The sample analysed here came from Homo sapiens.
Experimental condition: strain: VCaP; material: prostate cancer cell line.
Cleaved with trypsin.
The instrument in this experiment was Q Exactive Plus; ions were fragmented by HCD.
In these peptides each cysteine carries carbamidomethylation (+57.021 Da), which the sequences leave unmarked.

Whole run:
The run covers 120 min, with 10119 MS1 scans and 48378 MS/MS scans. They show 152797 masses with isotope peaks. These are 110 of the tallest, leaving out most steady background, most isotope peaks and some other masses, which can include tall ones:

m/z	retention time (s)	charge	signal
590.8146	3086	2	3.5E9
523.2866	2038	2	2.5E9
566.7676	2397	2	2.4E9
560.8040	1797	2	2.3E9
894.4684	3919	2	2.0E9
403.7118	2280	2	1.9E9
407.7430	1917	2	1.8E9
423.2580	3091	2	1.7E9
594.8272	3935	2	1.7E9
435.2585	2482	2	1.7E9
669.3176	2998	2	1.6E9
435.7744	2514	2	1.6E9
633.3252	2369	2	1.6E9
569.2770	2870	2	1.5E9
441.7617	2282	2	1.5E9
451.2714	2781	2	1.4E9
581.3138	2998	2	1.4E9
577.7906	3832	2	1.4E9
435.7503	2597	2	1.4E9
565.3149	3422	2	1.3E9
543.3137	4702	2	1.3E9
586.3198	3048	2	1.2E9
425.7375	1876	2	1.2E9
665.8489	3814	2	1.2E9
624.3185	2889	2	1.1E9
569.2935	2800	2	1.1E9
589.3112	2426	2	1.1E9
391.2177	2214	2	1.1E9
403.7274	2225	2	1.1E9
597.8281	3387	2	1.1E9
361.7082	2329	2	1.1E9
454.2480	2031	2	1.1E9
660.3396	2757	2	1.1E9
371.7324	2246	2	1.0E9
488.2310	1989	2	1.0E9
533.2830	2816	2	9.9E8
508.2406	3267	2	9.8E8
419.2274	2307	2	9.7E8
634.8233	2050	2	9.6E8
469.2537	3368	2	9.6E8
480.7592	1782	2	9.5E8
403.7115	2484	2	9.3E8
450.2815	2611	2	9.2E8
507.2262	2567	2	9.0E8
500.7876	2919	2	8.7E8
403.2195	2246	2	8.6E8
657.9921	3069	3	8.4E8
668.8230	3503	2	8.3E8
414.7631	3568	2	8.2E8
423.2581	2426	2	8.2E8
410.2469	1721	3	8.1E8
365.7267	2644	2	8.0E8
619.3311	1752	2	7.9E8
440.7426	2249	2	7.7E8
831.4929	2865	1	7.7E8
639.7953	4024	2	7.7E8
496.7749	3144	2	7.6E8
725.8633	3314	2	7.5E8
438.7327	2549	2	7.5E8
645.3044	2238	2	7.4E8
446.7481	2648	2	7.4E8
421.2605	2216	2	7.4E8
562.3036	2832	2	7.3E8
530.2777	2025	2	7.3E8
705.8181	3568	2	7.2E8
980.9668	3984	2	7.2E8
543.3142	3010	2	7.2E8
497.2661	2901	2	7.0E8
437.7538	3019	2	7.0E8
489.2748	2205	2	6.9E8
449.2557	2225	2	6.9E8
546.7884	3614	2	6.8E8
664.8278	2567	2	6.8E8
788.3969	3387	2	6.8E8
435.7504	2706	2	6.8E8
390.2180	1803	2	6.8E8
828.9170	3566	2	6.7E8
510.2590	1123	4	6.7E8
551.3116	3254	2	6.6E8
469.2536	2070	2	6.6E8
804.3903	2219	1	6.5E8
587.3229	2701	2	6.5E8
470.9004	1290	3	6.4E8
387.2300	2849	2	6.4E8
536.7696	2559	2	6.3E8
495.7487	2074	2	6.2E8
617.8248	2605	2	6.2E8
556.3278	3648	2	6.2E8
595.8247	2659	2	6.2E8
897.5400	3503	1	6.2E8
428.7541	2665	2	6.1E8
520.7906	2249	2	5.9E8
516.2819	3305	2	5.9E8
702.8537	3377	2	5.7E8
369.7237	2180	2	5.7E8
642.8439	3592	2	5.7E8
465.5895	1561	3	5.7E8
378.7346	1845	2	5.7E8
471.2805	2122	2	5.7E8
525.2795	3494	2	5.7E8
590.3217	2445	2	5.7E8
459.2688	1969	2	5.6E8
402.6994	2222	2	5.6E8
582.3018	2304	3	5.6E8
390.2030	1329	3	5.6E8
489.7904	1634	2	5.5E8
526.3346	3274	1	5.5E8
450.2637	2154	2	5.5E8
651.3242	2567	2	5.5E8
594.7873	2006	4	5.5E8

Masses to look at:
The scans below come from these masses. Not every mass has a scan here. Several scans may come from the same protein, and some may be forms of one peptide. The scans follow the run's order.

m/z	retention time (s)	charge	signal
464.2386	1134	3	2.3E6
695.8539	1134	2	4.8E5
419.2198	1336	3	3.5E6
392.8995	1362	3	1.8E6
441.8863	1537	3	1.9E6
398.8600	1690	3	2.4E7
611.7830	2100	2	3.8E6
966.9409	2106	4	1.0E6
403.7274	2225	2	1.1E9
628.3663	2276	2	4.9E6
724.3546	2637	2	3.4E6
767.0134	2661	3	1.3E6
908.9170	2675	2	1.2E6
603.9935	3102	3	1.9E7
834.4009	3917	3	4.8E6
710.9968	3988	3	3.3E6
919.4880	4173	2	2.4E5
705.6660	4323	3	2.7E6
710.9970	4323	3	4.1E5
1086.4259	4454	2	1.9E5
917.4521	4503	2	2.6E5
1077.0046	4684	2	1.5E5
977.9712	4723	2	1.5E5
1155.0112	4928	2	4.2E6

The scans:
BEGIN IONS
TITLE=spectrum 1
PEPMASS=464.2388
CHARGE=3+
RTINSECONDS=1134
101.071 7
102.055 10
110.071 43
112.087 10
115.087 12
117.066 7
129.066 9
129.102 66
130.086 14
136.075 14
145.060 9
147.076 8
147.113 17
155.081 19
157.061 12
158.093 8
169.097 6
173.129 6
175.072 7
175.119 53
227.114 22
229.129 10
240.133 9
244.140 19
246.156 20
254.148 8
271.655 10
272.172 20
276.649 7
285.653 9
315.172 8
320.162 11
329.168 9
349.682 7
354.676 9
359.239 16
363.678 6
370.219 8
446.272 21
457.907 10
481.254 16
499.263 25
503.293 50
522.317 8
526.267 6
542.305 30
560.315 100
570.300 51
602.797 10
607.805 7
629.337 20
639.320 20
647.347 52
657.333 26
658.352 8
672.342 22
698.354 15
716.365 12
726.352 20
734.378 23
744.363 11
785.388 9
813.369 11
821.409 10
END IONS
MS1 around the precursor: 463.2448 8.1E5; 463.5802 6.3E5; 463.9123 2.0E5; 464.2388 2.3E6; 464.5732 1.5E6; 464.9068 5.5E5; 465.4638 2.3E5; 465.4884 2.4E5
Ions assigned: 112.087 is immonium R-NH3; 117.066 is int. SG-CO; 145.060 is int. SG; 147.076 is int. SS-CO; 155.081 is int. PG; 157.061 is int. SS-H2O; 158.093 is y1-NH3; 175.072 is int. SS; 175.119 is y1; 227.114 is b2-NH3; 229.129 is y2-NH3; 244.140 is b2; 246.156 is y2; 271.655 is y6-H2O²⁺; 276.649 is b6-H2O²⁺; 285.653 is b6²⁺; 315.172 is y7-H2O²⁺; 320.162 is b7-H2O²⁺; 329.168 is b7²⁺; 359.239 is y3; 363.678 is b8-H2O²⁺; 446.272 is y4; 481.254 is b5-H2O; 499.263 is b5; 503.293 is y5; 542.305 is y6-H2O; 560.315 is y6; 570.300 is b6; 629.337 is y7-H2O; 639.320 is b7-H2O; 647.347 is y7; 657.333 is b7; 716.365 is y8-H2O; 726.352 is b8-H2O; 734.378 is y8; 744.363 is b8; 821.409 is y9
Peptide: SRPGTASSSGGSIAR
Match probability: 0.99
Other contenders: none

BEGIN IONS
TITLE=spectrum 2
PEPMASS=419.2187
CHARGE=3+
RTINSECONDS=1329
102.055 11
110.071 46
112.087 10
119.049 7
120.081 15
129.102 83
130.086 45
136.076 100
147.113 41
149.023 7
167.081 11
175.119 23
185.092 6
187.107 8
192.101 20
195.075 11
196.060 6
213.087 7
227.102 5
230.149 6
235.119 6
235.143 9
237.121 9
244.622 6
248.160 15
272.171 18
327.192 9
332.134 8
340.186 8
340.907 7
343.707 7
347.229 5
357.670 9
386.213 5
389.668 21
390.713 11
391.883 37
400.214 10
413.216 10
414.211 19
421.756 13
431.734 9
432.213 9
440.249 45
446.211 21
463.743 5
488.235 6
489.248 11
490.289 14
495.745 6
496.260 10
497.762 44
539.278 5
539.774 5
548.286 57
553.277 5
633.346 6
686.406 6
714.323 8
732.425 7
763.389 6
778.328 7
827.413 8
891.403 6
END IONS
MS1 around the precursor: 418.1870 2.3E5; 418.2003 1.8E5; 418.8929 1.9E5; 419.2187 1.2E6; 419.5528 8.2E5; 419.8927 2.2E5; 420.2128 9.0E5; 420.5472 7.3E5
Ions assigned: 102.055 is a1; 110.071 is immonium H; 112.087 is immonium R-NH3; 129.102 is y1-H2O; 130.086 is y1-NH3; 147.113 is y1; 213.087 is b2-CH4SO; 230.149 is y2-H2O; 248.160 is y2; 327.192 is y8³⁺; 340.186 is int. PEL; 343.707 is y6²⁺; 347.229 is y3; 389.668 is b6-H2O²⁺; 413.216 is parent-H2O³⁺; 421.756 is y7²⁺; 446.211 is b7-H2O²⁺; 490.289 is y8²⁺; 495.745 is b8-H2O²⁺; 686.406 is y6; 778.328 is b6-H2O
Peptide: EM(ox)HRPELVTK
Match probability: 0.99
Other contenders: none

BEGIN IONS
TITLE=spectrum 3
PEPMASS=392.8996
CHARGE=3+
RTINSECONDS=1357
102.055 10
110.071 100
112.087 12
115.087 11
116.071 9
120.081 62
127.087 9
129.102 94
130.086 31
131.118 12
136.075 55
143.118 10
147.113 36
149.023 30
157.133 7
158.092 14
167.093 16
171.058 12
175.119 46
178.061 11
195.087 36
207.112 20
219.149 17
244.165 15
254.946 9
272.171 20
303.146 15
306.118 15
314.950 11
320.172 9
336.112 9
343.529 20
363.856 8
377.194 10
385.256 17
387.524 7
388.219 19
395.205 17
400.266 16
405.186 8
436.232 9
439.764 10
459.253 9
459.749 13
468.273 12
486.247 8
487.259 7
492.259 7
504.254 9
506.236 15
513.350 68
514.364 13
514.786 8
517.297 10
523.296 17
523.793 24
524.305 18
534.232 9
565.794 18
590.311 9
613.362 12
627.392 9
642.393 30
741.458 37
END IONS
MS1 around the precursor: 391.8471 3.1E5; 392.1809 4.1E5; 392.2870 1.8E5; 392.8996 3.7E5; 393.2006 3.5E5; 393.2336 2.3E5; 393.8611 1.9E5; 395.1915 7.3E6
Ions assigned: 102.055 is immonium E; 110.071 is immonium H; 112.087 is immonium R-NH3; 129.102 is y1-H2O; 130.086 is y1-NH3; 147.113 is y1; 436.232 is b4; 439.764 is y7²⁺; 468.273 is y8²⁺; 513.350 is y4; 523.296 is y9-H2O²⁺; 523.793 is y9-NH3²⁺; 642.393 is y5; 741.458 is y6
Peptide: LQGHVEPLRK
Match probability: 0.99
Other contenders: none

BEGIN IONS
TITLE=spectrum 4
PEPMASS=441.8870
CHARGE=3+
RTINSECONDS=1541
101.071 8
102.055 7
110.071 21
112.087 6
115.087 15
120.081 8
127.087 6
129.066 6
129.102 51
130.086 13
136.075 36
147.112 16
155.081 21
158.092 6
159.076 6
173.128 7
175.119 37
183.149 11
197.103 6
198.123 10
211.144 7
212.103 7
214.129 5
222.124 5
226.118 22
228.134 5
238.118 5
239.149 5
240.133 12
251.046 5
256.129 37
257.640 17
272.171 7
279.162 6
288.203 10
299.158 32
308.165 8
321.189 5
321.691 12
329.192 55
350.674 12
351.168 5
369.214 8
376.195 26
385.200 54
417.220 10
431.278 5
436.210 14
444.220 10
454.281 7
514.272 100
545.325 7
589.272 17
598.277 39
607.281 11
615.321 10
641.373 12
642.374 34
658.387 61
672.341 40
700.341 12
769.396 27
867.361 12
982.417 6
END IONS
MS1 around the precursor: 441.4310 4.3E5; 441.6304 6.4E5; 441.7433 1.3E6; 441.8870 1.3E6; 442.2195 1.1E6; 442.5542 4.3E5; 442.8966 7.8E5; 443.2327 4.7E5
Ions assigned: 112.087 is immonium R-NH3; 136.075 is immonium Y; 158.092 is y1-NH3; 175.119 is y1; 272.171 is y2; 329.192 is y3; 350.674 is b6-NH3²⁺; 436.210 is parent-NH3³⁺; 444.220 is y4; 589.272 is y10-H2O²⁺; 598.277 is y10²⁺; 607.281 is y5; 700.341 is b6-NH3; 867.361 is y7-H2O; 982.417 is y8
Peptide: KGRPYDYN(deam)GPR
Match probability: 0.99
Other contenders: none

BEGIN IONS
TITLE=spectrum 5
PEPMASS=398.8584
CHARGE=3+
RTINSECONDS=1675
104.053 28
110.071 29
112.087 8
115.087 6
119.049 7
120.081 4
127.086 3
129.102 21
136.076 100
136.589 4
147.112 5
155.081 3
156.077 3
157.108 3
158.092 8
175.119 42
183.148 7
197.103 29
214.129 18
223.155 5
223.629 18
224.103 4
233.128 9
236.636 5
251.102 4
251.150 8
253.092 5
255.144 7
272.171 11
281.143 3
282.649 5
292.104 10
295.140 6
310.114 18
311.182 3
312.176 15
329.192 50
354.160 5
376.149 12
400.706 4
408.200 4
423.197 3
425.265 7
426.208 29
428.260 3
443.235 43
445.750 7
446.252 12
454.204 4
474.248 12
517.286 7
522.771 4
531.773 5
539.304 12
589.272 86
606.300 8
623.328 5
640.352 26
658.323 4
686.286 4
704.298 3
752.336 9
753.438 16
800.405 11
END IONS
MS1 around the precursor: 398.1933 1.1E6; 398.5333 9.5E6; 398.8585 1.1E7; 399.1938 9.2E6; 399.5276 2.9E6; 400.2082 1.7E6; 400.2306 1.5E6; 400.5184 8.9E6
Against scan 4, the neutral mass is about 129.09 Da lighter. Recurring here: scan 4's y1, y2 and y3.
Ions assigned: 112.087 is immonium R-NH3; 127.086 is int. GP-CO; 136.076 is immonium Y; 136.589 is y2²⁺; 155.081 is int. GP; 157.108 is y1-H2O; 158.092 is y1-NH3; 175.119 is y1; 197.103 is b2-NH3; 214.129 is b2; 255.144 is y2-NH3; 272.171 is y2; 295.140 is b5²⁺; 311.182 is b3; 329.192 is y3; 376.149 is int. PYD; 426.208 is y4-NH3; 443.235 is y4; 446.252 is a4; 474.248 is b4; 589.272 is b5; 606.300 is y5; 704.298 is y6-NH3; 752.336 is b6
Peptide: GRPYDYNGPR
Match probability: 0.99
Other contenders: none

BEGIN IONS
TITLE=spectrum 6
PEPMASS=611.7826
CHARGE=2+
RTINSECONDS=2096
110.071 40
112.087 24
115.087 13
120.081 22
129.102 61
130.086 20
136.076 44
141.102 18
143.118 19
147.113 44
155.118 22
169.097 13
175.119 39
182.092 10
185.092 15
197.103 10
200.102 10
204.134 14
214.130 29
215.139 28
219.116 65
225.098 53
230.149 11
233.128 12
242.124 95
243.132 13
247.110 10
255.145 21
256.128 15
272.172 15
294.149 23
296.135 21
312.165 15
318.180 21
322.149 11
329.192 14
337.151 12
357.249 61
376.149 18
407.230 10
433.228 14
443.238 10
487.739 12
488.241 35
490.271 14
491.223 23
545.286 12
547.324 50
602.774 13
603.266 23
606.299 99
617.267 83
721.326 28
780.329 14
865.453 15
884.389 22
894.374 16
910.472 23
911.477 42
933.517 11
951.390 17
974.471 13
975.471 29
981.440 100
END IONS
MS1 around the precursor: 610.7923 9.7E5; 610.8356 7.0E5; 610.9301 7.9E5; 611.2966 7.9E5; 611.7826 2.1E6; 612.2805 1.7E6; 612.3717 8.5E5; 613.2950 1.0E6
Against scan 5, this peptide measures about 28.00 Da heavier. Recurring here: that scan's y1, y2, y3, y4 and y5. Moved by the same mass: scan 5's b2 to 242.124, b5 to 617.267, b6 to 780.329.
Ions assigned: 112.087 is immonium R-NH3; 136.076 is immonium Y; 175.119 is y1; 214.130 is a2; 225.098 is b2-NH3; 242.124 is b2; 255.145 is y2-NH3; 272.172 is y2; 312.165 is y3-NH3; 322.149 is b3-NH3; 329.192 is y3; 376.149 is int. PYD; 443.238 is y4; 491.223 is y8²⁺; 602.774 is parent-H2O²⁺; 603.266 is parent-NH3²⁺; 606.299 is y5; 617.267 is b5; 721.326 is y6; 780.329 is b6; 884.389 is y7; 894.374 is b7; 951.390 is b8; 981.440 is y8
Peptide: (fo)-GRPYDYNGPR
Match probability: 0.85
Other contenders: none

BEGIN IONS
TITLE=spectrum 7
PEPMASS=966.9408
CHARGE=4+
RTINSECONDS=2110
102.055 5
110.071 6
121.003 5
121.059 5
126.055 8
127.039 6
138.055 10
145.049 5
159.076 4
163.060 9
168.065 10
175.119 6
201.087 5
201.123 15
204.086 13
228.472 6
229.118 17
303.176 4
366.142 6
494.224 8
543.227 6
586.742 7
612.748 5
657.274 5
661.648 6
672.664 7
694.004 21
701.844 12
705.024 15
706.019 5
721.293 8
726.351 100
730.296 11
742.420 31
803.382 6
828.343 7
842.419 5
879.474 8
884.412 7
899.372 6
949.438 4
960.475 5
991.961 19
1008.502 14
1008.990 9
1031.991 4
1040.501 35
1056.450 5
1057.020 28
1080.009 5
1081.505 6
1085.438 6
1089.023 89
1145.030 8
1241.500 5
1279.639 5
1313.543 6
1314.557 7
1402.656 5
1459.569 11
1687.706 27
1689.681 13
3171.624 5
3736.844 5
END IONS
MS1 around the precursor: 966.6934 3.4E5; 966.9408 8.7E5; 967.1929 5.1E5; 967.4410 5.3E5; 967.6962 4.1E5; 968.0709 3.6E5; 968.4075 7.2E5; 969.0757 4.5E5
Ions assigned: 102.055 is immonium E; 110.071 is immonium H; 159.076 is int. SA; 175.119 is y1; 201.087 is int. EA; 201.123 is a2; 229.118 is b2; 303.176 is y3; 494.224 is int. PPPSD; 657.274 is b13²⁺; 661.648 is y20³⁺; 694.004 is y21³⁺; 726.351 is y22³⁺; 742.420 is y7; 842.419 is y17²⁺; 879.474 is y8; 991.961 is y20²⁺; 1008.502 is y21-CH4SO²⁺; 1031.991 is y21-NH3²⁺; 1040.501 is y21²⁺; 1056.450 is b10; 1057.020 is y22-CH4SO²⁺; 1080.009 is y22-H2O²⁺; 1089.023 is y22²⁺; 1145.030 is y23-NH3²⁺; 1279.639 is y13; 1313.543 is b13; 1314.557 is b13 iso1; 1687.706 is b17
Peptide: VEPTDRDGGEAGESSAEPPPSDM(ox)GTVGGQASHPQTLGAR via the M+1 peak
Match probability: 0.90
Other contenders: none

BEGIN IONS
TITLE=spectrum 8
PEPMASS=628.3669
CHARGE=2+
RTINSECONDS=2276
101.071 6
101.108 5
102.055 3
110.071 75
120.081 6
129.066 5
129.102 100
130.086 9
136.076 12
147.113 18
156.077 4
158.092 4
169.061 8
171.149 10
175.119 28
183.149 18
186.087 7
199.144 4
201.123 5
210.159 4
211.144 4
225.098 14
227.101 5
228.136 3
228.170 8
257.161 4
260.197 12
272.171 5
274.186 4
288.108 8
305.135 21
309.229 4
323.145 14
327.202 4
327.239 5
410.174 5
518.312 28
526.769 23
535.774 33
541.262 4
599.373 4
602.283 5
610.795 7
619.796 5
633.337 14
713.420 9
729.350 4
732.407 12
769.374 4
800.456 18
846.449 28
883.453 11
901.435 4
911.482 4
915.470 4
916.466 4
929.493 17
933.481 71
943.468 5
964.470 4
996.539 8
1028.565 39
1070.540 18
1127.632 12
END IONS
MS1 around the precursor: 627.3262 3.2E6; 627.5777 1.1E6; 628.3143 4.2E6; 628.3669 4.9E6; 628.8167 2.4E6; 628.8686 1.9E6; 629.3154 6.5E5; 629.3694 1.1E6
Ions assigned: 101.108 is a1; 102.055 is immonium E; 129.102 is y1-H2O; 130.086 is y1-NH3; 147.113 is y1; 210.159 is b2-H2O; 211.144 is b2-NH3; 228.170 is b2; 260.197 is y2; 309.229 is b3-H2O; 327.239 is b3; 599.373 is y5; 713.420 is y7; 800.456 is y8; 883.453 is b9; 911.482 is y9-H2O; 929.493 is y9; 996.539 is b10; 1028.565 is y10; 1127.632 is y11
Peptide: KVVESGGPEILK
Match probability: 0.99
Other contenders: none
Probably mixed in: GQHSNVDMLVR (2+, m/z 628.31): 175.119 is y1; 186.087 is b2; 274.186 is y2; 323.145 is b3; 518.312 is y4; 633.337 is y5; 732.407 is y6; 846.449 is y7; 933.481 is y8; 1070.540 is y9

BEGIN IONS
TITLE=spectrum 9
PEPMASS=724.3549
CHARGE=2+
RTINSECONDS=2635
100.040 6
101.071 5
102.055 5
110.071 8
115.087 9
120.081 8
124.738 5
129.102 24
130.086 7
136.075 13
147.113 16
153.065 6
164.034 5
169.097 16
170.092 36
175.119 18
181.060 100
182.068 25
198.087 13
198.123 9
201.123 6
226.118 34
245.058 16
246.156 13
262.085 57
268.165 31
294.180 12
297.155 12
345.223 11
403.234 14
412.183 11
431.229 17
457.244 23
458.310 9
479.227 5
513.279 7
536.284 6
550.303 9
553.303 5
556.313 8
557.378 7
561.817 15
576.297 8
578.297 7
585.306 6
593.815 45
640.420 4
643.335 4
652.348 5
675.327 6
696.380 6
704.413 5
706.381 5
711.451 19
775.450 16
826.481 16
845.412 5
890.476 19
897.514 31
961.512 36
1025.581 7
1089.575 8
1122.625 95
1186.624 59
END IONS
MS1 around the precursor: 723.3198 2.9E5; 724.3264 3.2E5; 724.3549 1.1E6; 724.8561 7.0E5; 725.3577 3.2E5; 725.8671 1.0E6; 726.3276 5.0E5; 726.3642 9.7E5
Ions assigned: 101.071 is immonium Q; 175.119 is y1; 198.087 is b2-CH4SO; 245.058 is b2-NH3; 246.156 is y2; 262.085 is b2; 297.155 is int. PQA; 345.223 is y3; 412.183 is int. PQAD; 431.229 is int. AM(ox)VL; 458.310 is y4; 536.284 is y10-H2O²⁺; 557.378 is y5; 561.817 is y11-CH4SO²⁺; 585.306 is y11-NH3²⁺; 593.815 is y11²⁺; 704.413 is y6; 711.451 is y7-CH4SO; 775.450 is y7; 826.481 is y8-CH4SO; 890.476 is y8; 897.514 is y9-CH4SO; 961.512 is y9; 1089.575 is y10; 1122.625 is y11-CH4SO; 1186.624 is y11
Peptide: NM(ox)PQADAM(ox)VLVAR
Match probability: 0.99
Other contenders: none

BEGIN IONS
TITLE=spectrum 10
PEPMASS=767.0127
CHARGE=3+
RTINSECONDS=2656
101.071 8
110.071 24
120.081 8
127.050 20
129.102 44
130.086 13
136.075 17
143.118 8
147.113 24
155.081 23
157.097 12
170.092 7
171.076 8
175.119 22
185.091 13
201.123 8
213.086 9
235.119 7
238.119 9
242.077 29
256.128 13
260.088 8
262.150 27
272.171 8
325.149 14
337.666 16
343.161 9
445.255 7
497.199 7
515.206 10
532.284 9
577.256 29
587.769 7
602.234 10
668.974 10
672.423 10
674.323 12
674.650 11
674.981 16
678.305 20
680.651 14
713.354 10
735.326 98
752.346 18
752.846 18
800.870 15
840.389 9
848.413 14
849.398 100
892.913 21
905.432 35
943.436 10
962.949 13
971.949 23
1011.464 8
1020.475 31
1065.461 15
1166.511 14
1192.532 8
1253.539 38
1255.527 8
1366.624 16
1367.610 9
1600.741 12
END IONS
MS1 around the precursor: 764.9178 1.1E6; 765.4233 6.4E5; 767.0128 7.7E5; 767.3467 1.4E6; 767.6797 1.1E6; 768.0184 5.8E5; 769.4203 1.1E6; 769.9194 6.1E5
Ions assigned: 110.071 is immonium H; 127.050 is b2-H2O; 155.081 is int. PG; 157.097 is int. SP-CO; 175.119 is y1; 185.091 is int. SP; 201.123 is int. LS; 213.086 is int. DP; 235.119 is int. PH; 238.119 is int. PGT-H2O; 242.077 is b3-H2O; 256.128 is int. PGT; 260.088 is b3; 262.150 is y2; 343.161 is int. PGTS; 445.255 is int. PPHL; 497.199 is b6-H2O; 515.206 is b6; 532.284 is int. PPHLS; 577.256 is y5; 678.305 is y6; 680.651 is y20³⁺; 735.326 is y7; 752.346 is y14²⁺; 752.846 is y14²⁺ iso1; 800.870 is y15²⁺; 840.389 is y16-H2O²⁺; 848.413 is y8; 849.398 is y16²⁺; 892.913 is y17²⁺; 905.432 is y9; 943.436 is y18²⁺; 962.949 is y19-H2O²⁺; 971.949 is y19²⁺; 1011.464 is y20-H2O²⁺; 1020.475 is y20²⁺; 1065.461 is y10; 1166.511 is y11; 1253.539 is y12; 1366.624 is y13; 1600.741 is y15
Peptide: GSDPGTSPPHLSTCGLGTGEESR
Match probability: 0.99
Other contenders: none

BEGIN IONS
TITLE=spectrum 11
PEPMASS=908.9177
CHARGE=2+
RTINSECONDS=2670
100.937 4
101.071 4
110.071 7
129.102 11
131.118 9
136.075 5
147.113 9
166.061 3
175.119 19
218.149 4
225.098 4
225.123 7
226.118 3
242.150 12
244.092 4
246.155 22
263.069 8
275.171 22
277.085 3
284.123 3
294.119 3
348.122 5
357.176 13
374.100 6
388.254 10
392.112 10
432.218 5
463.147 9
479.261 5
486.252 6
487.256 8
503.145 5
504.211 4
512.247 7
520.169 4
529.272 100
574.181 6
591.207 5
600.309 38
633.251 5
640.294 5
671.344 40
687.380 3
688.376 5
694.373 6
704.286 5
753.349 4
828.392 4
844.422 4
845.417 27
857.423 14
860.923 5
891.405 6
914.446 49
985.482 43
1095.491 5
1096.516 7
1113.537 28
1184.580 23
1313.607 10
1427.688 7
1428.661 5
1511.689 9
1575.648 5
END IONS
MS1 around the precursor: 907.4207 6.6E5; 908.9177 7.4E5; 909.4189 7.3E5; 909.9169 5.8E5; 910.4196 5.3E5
Ions assigned: 101.071 is immonium Q; 175.119 is y1; 225.123 is b2-NH3; 226.118 is int. APG; 242.150 is b2; 244.092 is int. QD; 246.155 is y2; 263.069 is int. DM(ox); 277.085 is int. M(ox)E; 284.123 is int. PGE; 348.122 is int. M(ox)EA; 357.176 is b3; 374.100 is int. DM(ox)E-H2O; 392.112 is int. DM(ox)E; 432.218 is y4; 463.147 is int. DM(ox)EA; 504.211 is b4; 512.247 is y5-NH3; 520.169 is int. QDM(ox)E; 529.272 is y5; 600.309 is y6; 633.251 is b5; 640.294 is b6-CH4SO; 671.344 is y7; 704.286 is b6; 857.423 is y8; 914.446 is y9; 985.482 is y10; 1096.516 is y11-NH3; 1113.537 is y11; 1184.580 is y12; 1511.689 is y15-CH4SO
Peptide: LQDM(ox)EAQAGWAAPGEAR
Match probability: 0.99
Other contenders: none

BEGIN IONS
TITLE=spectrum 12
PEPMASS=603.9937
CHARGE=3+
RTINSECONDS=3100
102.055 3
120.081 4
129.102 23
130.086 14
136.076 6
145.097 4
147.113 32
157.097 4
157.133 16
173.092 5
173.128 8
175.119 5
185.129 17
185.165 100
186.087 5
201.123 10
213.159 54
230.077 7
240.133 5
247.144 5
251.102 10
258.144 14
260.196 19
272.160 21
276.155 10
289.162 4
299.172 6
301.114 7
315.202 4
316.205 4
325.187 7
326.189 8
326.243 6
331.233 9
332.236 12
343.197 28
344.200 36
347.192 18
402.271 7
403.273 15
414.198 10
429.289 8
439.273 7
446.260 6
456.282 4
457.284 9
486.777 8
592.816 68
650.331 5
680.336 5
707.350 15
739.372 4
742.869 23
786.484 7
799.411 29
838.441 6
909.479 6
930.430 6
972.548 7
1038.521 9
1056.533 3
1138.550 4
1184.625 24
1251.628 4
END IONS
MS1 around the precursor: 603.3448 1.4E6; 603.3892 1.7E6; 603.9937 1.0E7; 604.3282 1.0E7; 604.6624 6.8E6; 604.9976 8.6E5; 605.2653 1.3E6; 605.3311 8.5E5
Ions assigned: 102.055 is immonium E; 129.102 is y1-H2O; 130.086 is y1-NH3; 147.113 is y1; 157.133 is int. LA-CO; 185.129 is int. LA; 185.165 is a2; 186.087 is int. AN; 213.159 is b2; 230.077 is int. ND; 258.144 is y2-H2O; 276.155 is y2; 299.172 is int. LAN; 301.114 is int. AND; 326.243 is b3; 347.192 is y3; 414.198 is int. LAND; 446.260 is y4; 486.777 is y9²⁺; 592.816 is y11²⁺; 650.331 is y12²⁺; 707.350 is y13²⁺; 742.869 is y14²⁺; 786.484 is y7; 799.411 is y15²⁺; 972.548 is y9; 1184.625 is y11
Peptide: IVLANDPDADRLAVAEK
Match probability: 0.99
Other contenders: none

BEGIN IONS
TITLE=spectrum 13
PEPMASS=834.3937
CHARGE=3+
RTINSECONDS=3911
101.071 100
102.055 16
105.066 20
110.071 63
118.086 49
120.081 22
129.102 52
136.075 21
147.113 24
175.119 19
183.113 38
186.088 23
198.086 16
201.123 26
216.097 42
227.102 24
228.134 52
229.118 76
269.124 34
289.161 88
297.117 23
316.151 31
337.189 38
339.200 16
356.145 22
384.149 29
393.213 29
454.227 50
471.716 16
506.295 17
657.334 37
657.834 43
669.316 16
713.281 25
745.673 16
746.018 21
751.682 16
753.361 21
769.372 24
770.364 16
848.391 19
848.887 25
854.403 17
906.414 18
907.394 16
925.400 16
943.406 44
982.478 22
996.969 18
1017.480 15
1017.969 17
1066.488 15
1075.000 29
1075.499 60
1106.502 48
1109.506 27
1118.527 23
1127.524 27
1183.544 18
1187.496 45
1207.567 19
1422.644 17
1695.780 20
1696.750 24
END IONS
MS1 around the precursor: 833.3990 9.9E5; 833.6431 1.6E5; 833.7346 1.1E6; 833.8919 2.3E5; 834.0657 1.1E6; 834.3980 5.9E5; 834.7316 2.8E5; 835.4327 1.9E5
Ions assigned: 102.055 is immonium E; 175.119 is y1; 289.161 is y2; 337.189 is y5²⁺; 657.334 is y10²⁺; 657.834 is y10²⁺ iso1; 1106.502 is b18²⁺; 1183.544 is y9-NH3; 1187.496 is b10
Peptide: SMNLRPEEDDIPWEDLRDNR via the M+1 peak
Match probability: 0.60
Other contenders: none

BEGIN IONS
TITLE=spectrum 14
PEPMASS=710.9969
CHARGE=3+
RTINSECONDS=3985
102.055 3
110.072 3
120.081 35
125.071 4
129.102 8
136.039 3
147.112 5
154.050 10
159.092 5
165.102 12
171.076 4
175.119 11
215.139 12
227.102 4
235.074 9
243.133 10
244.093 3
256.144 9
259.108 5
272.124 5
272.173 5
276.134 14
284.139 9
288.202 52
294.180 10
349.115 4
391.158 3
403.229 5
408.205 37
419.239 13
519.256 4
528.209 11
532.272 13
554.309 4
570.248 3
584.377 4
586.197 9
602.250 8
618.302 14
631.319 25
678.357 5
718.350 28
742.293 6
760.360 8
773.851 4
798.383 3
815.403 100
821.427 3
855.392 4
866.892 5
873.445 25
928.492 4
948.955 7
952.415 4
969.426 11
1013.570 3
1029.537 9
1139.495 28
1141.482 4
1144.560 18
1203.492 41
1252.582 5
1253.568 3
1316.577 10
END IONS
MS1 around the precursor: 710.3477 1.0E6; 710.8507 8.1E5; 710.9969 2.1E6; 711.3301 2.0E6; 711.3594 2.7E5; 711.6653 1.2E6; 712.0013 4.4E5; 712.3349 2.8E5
Ions assigned: 102.055 is immonium E; 159.092 is immonium W; 171.076 is b2-CH4SO; 175.119 is y1; 227.102 is int. PE; 235.074 is b2; 256.144 is int. PW-CO; 284.139 is int. PW; 288.202 is y2; 349.115 is b3; 403.229 is y3; 408.205 is y6²⁺; 528.209 is int. PWED; 532.272 is y4; 586.197 is int. PEEDD; 602.250 is b10²⁺; 618.302 is b5; 718.350 is y5; 798.383 is y6-NH3; 815.403 is y6; 928.492 is y7; 948.955 is y15²⁺; 1139.495 is b10-CH4SO; 1203.492 is b10; 1252.582 is b11-CH4SO; 1316.577 is b11
Peptide: SM(ox)NLRPEEDDIPWEDLR
Match probability: 0.99
Other contenders: none

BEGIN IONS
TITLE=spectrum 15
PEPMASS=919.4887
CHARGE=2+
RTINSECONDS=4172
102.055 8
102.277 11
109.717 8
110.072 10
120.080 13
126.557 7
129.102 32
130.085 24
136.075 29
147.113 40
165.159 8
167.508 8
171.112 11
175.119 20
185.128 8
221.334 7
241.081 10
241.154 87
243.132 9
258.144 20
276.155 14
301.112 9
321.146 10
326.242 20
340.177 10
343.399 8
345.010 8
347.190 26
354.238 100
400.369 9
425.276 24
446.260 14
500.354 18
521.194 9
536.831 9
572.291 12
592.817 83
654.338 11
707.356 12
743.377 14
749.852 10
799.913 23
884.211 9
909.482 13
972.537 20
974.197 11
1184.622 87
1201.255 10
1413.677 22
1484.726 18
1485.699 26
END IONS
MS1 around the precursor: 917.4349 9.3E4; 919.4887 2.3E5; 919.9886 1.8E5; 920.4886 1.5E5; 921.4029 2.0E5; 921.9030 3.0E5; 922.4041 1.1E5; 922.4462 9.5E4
Compared with scan 12, this peptide measures about 28.00 Da heavier. Shared peaks include that scan's y1, y2, y3, y4, y9, y11, y11²⁺ and y13²⁺. Shifted by that mass: that scan's b3 to 354.238.
Ions assigned: 102.055 is immonium E; 129.102 is y1-H2O; 130.085 is y1-NH3; 147.113 is y1; 171.112 is int. AV; 185.128 is int. LA; 241.154 is b2; 258.144 is y2-H2O; 276.155 is y2; 301.112 is int. AND; 326.242 is a3; 347.190 is y3; 354.238 is b3; 425.276 is b4; 446.260 is y4; 592.817 is y11²⁺; 654.338 is b6; 707.356 is y13²⁺; 972.537 is y9; 1184.622 is y11; 1413.677 is y13; 1484.726 is y14
Peptide: (fo)-IVLANDPDADRLAVAEK
Match probability: 0.90
Other contenders: none

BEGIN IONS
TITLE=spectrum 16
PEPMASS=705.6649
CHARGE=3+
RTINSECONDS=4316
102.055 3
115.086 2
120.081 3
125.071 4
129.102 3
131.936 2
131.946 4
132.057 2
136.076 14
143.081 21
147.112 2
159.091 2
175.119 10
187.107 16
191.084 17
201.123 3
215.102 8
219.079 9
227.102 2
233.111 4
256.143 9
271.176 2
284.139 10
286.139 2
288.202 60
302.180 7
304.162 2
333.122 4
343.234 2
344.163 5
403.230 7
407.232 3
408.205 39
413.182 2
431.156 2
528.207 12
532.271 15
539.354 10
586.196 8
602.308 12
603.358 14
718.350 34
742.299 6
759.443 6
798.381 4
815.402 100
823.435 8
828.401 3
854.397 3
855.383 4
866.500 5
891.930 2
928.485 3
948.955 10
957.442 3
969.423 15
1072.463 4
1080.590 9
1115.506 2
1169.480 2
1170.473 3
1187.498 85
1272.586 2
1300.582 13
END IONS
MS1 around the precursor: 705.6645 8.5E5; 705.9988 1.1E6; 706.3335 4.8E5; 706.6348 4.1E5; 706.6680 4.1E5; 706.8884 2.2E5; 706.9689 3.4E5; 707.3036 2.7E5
Compared with scan 14, this peptide measures about 16.00 Da lighter. The peaks in common include scan 14's y2, y3, y4, y5, y6, y6²⁺, y7 and y15²⁺. Shifted by that mass: that scan's b2 to 219.079, b3 to 333.122, b5 to 602.308, b10 to 1187.498, b11 to 1300.582.
Ions assigned: 102.055 is immonium E; 159.091 is immonium W; 175.119 is y1; 191.084 is a2; 219.079 is b2; 227.102 is int. PE; 256.143 is int. PW-CO; 271.176 is y2-NH3; 284.139 is int. PW; 288.202 is y2; 333.122 is b3; 403.230 is y3; 408.205 is y6²⁺; 413.182 is int. PWE; 431.156 is int. WED; 528.207 is int. PWED; 532.271 is y4; 586.196 is int. PEEDD; 602.308 is b5; 718.350 is y5; 798.381 is y6-NH3; 815.402 is y6; 828.401 is b7; 891.930 is y14²⁺; 928.485 is y7; 948.955 is y15²⁺; 957.442 is b8; 1072.463 is b9; 1169.480 is b10-H2O; 1170.473 is b10-NH3; 1187.498 is b10; 1272.586 is a11; 1300.582 is b11
Peptide: SMNLRPEEDDIPWEDLR
Match probability: 0.99
Other contenders: none

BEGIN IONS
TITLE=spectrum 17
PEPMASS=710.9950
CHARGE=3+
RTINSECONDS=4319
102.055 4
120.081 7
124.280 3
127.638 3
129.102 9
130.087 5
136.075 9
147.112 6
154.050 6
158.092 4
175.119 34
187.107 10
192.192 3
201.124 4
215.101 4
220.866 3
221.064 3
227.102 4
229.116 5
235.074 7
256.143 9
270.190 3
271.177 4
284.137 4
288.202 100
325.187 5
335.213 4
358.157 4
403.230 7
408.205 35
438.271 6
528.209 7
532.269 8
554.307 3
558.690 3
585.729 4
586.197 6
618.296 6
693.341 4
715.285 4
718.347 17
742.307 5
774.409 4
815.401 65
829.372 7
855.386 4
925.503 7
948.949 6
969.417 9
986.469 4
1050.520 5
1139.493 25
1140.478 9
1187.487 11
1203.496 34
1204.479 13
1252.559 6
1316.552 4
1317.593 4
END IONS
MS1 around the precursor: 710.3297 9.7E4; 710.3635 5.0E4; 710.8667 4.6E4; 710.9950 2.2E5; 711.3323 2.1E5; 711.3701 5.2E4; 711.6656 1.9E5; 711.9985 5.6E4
Same precursor as scan 14, but 6 min later. Recurring here: that scan's y1, y2, y3, y4, y5, y6, y6²⁺ and y15²⁺.
Ions assigned: 102.055 is immonium E; 158.092 is y1-NH3; 175.119 is y1; 201.124 is int. DI-CO; 227.102 is int. PE; 229.116 is int. DI; 235.074 is b2; 256.143 is int. PW-CO; 270.190 is y2-H2O; 271.177 is y2-NH3; 284.137 is int. PW; 288.202 is y2; 358.157 is int. EDL; 403.230 is y3; 408.205 is y6²⁺; 528.209 is int. PWED; 532.269 is y4; 554.307 is b5-CH4SO; 586.197 is int. PEEDD; 618.296 is b5; 718.347 is y5; 815.401 is y6; 948.949 is y15²⁺; 1139.493 is b10-CH4SO; 1203.496 is b10
Peptide: SM(ox)NLRPEEDDIPWEDLR
Match probability: 0.99
Other contenders: none

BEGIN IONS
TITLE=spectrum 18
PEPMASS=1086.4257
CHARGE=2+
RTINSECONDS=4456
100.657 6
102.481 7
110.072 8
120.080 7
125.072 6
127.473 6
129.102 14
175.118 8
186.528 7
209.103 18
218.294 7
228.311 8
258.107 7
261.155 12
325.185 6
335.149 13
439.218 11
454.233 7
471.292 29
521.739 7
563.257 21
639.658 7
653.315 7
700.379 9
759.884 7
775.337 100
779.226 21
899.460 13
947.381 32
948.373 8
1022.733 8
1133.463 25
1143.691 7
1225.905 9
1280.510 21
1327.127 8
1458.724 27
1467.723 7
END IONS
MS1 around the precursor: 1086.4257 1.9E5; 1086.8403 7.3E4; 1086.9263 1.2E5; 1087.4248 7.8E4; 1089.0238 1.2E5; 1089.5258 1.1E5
Ions assigned: nothing assigned
Peptide: not identified

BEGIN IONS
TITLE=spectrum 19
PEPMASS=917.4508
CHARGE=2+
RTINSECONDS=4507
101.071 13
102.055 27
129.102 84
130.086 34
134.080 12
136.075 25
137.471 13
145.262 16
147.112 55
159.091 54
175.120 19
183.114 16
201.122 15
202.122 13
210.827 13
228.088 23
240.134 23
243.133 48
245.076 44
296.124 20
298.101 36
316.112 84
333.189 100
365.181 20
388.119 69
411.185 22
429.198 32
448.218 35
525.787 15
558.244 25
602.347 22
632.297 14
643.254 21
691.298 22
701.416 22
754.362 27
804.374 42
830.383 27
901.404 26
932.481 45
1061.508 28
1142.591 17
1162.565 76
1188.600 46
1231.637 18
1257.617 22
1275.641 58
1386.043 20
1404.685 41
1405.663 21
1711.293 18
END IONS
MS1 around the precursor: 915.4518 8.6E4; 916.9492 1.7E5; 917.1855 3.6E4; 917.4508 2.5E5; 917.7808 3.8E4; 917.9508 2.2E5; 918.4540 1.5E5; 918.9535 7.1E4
Ions assigned: 101.071 is immonium Q; 102.055 is a1; 129.102 is y1-H2O; 130.086 is y1-NH3; 147.112 is y1; 159.091 is immonium W; 243.133 is int. LE; 245.076 is b2; 298.101 is b3-H2O; 316.112 is b3; 333.189 is y2; 411.185 is b4-H2O; 429.198 is b4; 448.218 is y3; 558.244 is b5; 691.298 is y5; 754.362 is b7-H2O; 804.374 is y6; 901.404 is b8; 932.481 is y7; 1061.508 is y8; 1142.591 is b10; 1162.565 is y9; 1257.617 is b11; 1275.641 is y10; 1404.685 is y11
Peptide: EDALELTEKLDQDWK via the M+1 peak
Match probability: 0.99
Other contenders: none

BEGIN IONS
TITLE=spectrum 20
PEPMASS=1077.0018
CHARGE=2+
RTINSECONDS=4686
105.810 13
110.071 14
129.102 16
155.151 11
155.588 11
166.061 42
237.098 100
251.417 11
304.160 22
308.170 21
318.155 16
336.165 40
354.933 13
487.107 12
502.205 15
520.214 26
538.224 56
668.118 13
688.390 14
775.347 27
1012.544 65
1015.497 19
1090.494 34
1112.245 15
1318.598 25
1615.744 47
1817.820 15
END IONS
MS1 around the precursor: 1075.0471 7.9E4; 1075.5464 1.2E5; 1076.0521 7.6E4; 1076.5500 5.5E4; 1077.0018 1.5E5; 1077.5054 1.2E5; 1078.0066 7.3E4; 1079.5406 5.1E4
Ions assigned: 110.071 is immonium H; 166.061 is b1; 237.098 is b2; 304.160 is y2; 308.170 is a3; 318.155 is b3-H2O; 336.165 is b3; 520.214 is b5-H2O; 538.224 is b5; 775.347 is y6; 1090.494 is y9; 1318.598 is y11; 1817.820 is y16
Peptide: (fo)-HAVSDPSILDSLDLNEDER
Match probability: 0.40
Other contenders: none

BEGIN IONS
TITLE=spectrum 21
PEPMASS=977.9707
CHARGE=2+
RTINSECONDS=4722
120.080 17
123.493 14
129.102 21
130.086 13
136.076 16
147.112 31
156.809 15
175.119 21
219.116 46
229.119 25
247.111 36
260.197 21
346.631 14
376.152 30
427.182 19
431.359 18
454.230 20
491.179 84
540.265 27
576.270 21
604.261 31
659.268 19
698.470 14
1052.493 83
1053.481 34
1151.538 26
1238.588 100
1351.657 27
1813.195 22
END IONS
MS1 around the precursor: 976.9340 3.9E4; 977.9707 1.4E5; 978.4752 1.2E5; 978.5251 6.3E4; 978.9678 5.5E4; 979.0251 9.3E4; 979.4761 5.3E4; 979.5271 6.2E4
Ions assigned: 120.080 is immonium F; 129.102 is y1-H2O; 130.086 is y1-NH3; 147.112 is y1; 219.116 is a2; 229.119 is int. VE; 247.111 is b2; 260.197 is y2; 376.152 is b3; 427.182 is b4-CH4SO; 491.179 is b4; 540.265 is b5-CH4SO; 576.270 is a5; 604.261 is b5; 1052.493 is y9; 1151.538 is y10; 1238.588 is y11; 1351.657 is y12
Peptide: M(ox)VEDLISVGEEESFNLK
Match probability: 0.99
Other contenders: none

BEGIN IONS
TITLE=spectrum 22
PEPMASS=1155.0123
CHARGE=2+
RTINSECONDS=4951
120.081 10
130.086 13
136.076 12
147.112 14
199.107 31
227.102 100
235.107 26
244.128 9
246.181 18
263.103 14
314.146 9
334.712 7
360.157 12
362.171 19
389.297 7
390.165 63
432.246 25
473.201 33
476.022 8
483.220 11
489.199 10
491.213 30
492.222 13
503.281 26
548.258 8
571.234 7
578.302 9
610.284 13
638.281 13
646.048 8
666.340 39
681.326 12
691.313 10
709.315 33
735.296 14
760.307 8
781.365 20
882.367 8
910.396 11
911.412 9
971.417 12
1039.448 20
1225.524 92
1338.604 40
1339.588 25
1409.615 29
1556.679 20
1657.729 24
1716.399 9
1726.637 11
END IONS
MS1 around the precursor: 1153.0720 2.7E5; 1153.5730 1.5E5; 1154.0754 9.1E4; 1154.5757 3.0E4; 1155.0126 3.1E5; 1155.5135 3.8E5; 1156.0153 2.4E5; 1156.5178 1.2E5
Ions assigned: 120.081 is immonium F; 130.086 is y1-NH3; 136.076 is immonium Y; 147.112 is y1; 199.107 is int. PE-CO; 227.102 is int. PE; 235.107 is a2; 246.181 is y2; 263.103 is b2; 360.157 is b3; 390.165 is int. PEY; 432.246 is y4; 483.220 is int. YTFA; 489.199 is b4; 491.213 is int. PEYT; 503.281 is y5; 638.281 is int. PEYTF; 666.340 is y6; 709.315 is int. PEYTFA; 735.296 is b6-H2O; 781.365 is y7; 882.367 is b7-H2O; 971.417 is b8; 1039.448 is y9; 1225.524 is y11; 1338.604 is y12; 1409.615 is y13; 1657.729 is y15
Peptide: DFPEYTFAIADEEDYAGEVK
Match probability: 0.99
Other contenders: none

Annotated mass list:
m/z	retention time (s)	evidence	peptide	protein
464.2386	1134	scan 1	SRPGTASSSGGSIAR	NCOR2
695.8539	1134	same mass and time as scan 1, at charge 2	SRPGTASSSGGSIAR	NCOR2
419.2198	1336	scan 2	EM(ox)HRPELVTK	NAA25
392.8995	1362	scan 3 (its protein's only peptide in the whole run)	LQGHVEPLRK	TRIM41 (rests on one peptide)
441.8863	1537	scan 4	KGRPYDYN(deam)GPR	PDIA4
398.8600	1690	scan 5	GRPYDYNGPR	PDIA4
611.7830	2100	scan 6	(fo)-GRPYDYNGPR	PDIA4
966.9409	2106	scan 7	VEPTDRDGGEAGESSAEPPPSDM(ox)GTVGGQASHPQTLGAR via the M+1 peak	WNK2
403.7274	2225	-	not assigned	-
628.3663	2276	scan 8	KVVESGGPEILK	HEATR1
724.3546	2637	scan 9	NM(ox)PQADAM(ox)VLVAR	NCOA5
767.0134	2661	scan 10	GSDPGTSPPHLSTCGLGTGEESR	WNK2
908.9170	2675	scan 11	LQDM(ox)EAQAGWAAPGEAR	WNK2
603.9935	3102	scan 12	IVLANDPDADRLAVAEK	PGM2
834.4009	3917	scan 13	SMNLRPEEDDIPWEDLRDNR via the M+1 peak (uncertain)	NAA25, if the peptide is right
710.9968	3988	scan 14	SM(ox)NLRPEEDDIPWEDLR	NAA25
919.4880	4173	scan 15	(fo)-IVLANDPDADRLAVAEK	PGM2
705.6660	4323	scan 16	SMNLRPEEDDIPWEDLR	NAA25
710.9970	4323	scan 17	SM(ox)NLRPEEDDIPWEDLR	NAA25
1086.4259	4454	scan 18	not assigned	-
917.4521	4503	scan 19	EDALELTEKLDQDWK via the M+1 peak	NOP14
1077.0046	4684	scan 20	(fo)-HAVSDPSILDSLDLNEDER (only a guess)	EIF2S1, if the peptide is right
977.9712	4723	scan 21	M(ox)VEDLISVGEEESFNLK	HEATR1
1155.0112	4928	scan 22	DFPEYTFAIADEEDYAGEVK	PDIA4

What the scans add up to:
- Scans 2, 14, 16 and 17: 2 peptides of N-alpha-acetyltransferase 25, NatB auxiliary subunit (NAA25, Q14CX7). These scans cover residues 91-100 and 637-653 of its 972 residues. Scan 13 may belong here too.
- Scans 4, 5, 6 and 22: 3 peptides of Protein disulfide-isomerase A4 (PDIA4, P13667). These scans cover residues 260-270 and 444-463 of its 645 residues.
- Scans 7, 10 and 11: 3 peptides of Serine/threonine-protein kinase WNK2 (WNK2, Q9Y3S1). These scans cover residues 1270-1292, 1723-1761 and 2192-2208 of its 2297 residues.
- Scans 8 and 21: 2 peptides of HEAT repeat-containing protein 1 (HEATR1, Q9H583). These scans cover residues 683-699 and 1533-1544 of its 2144 residues.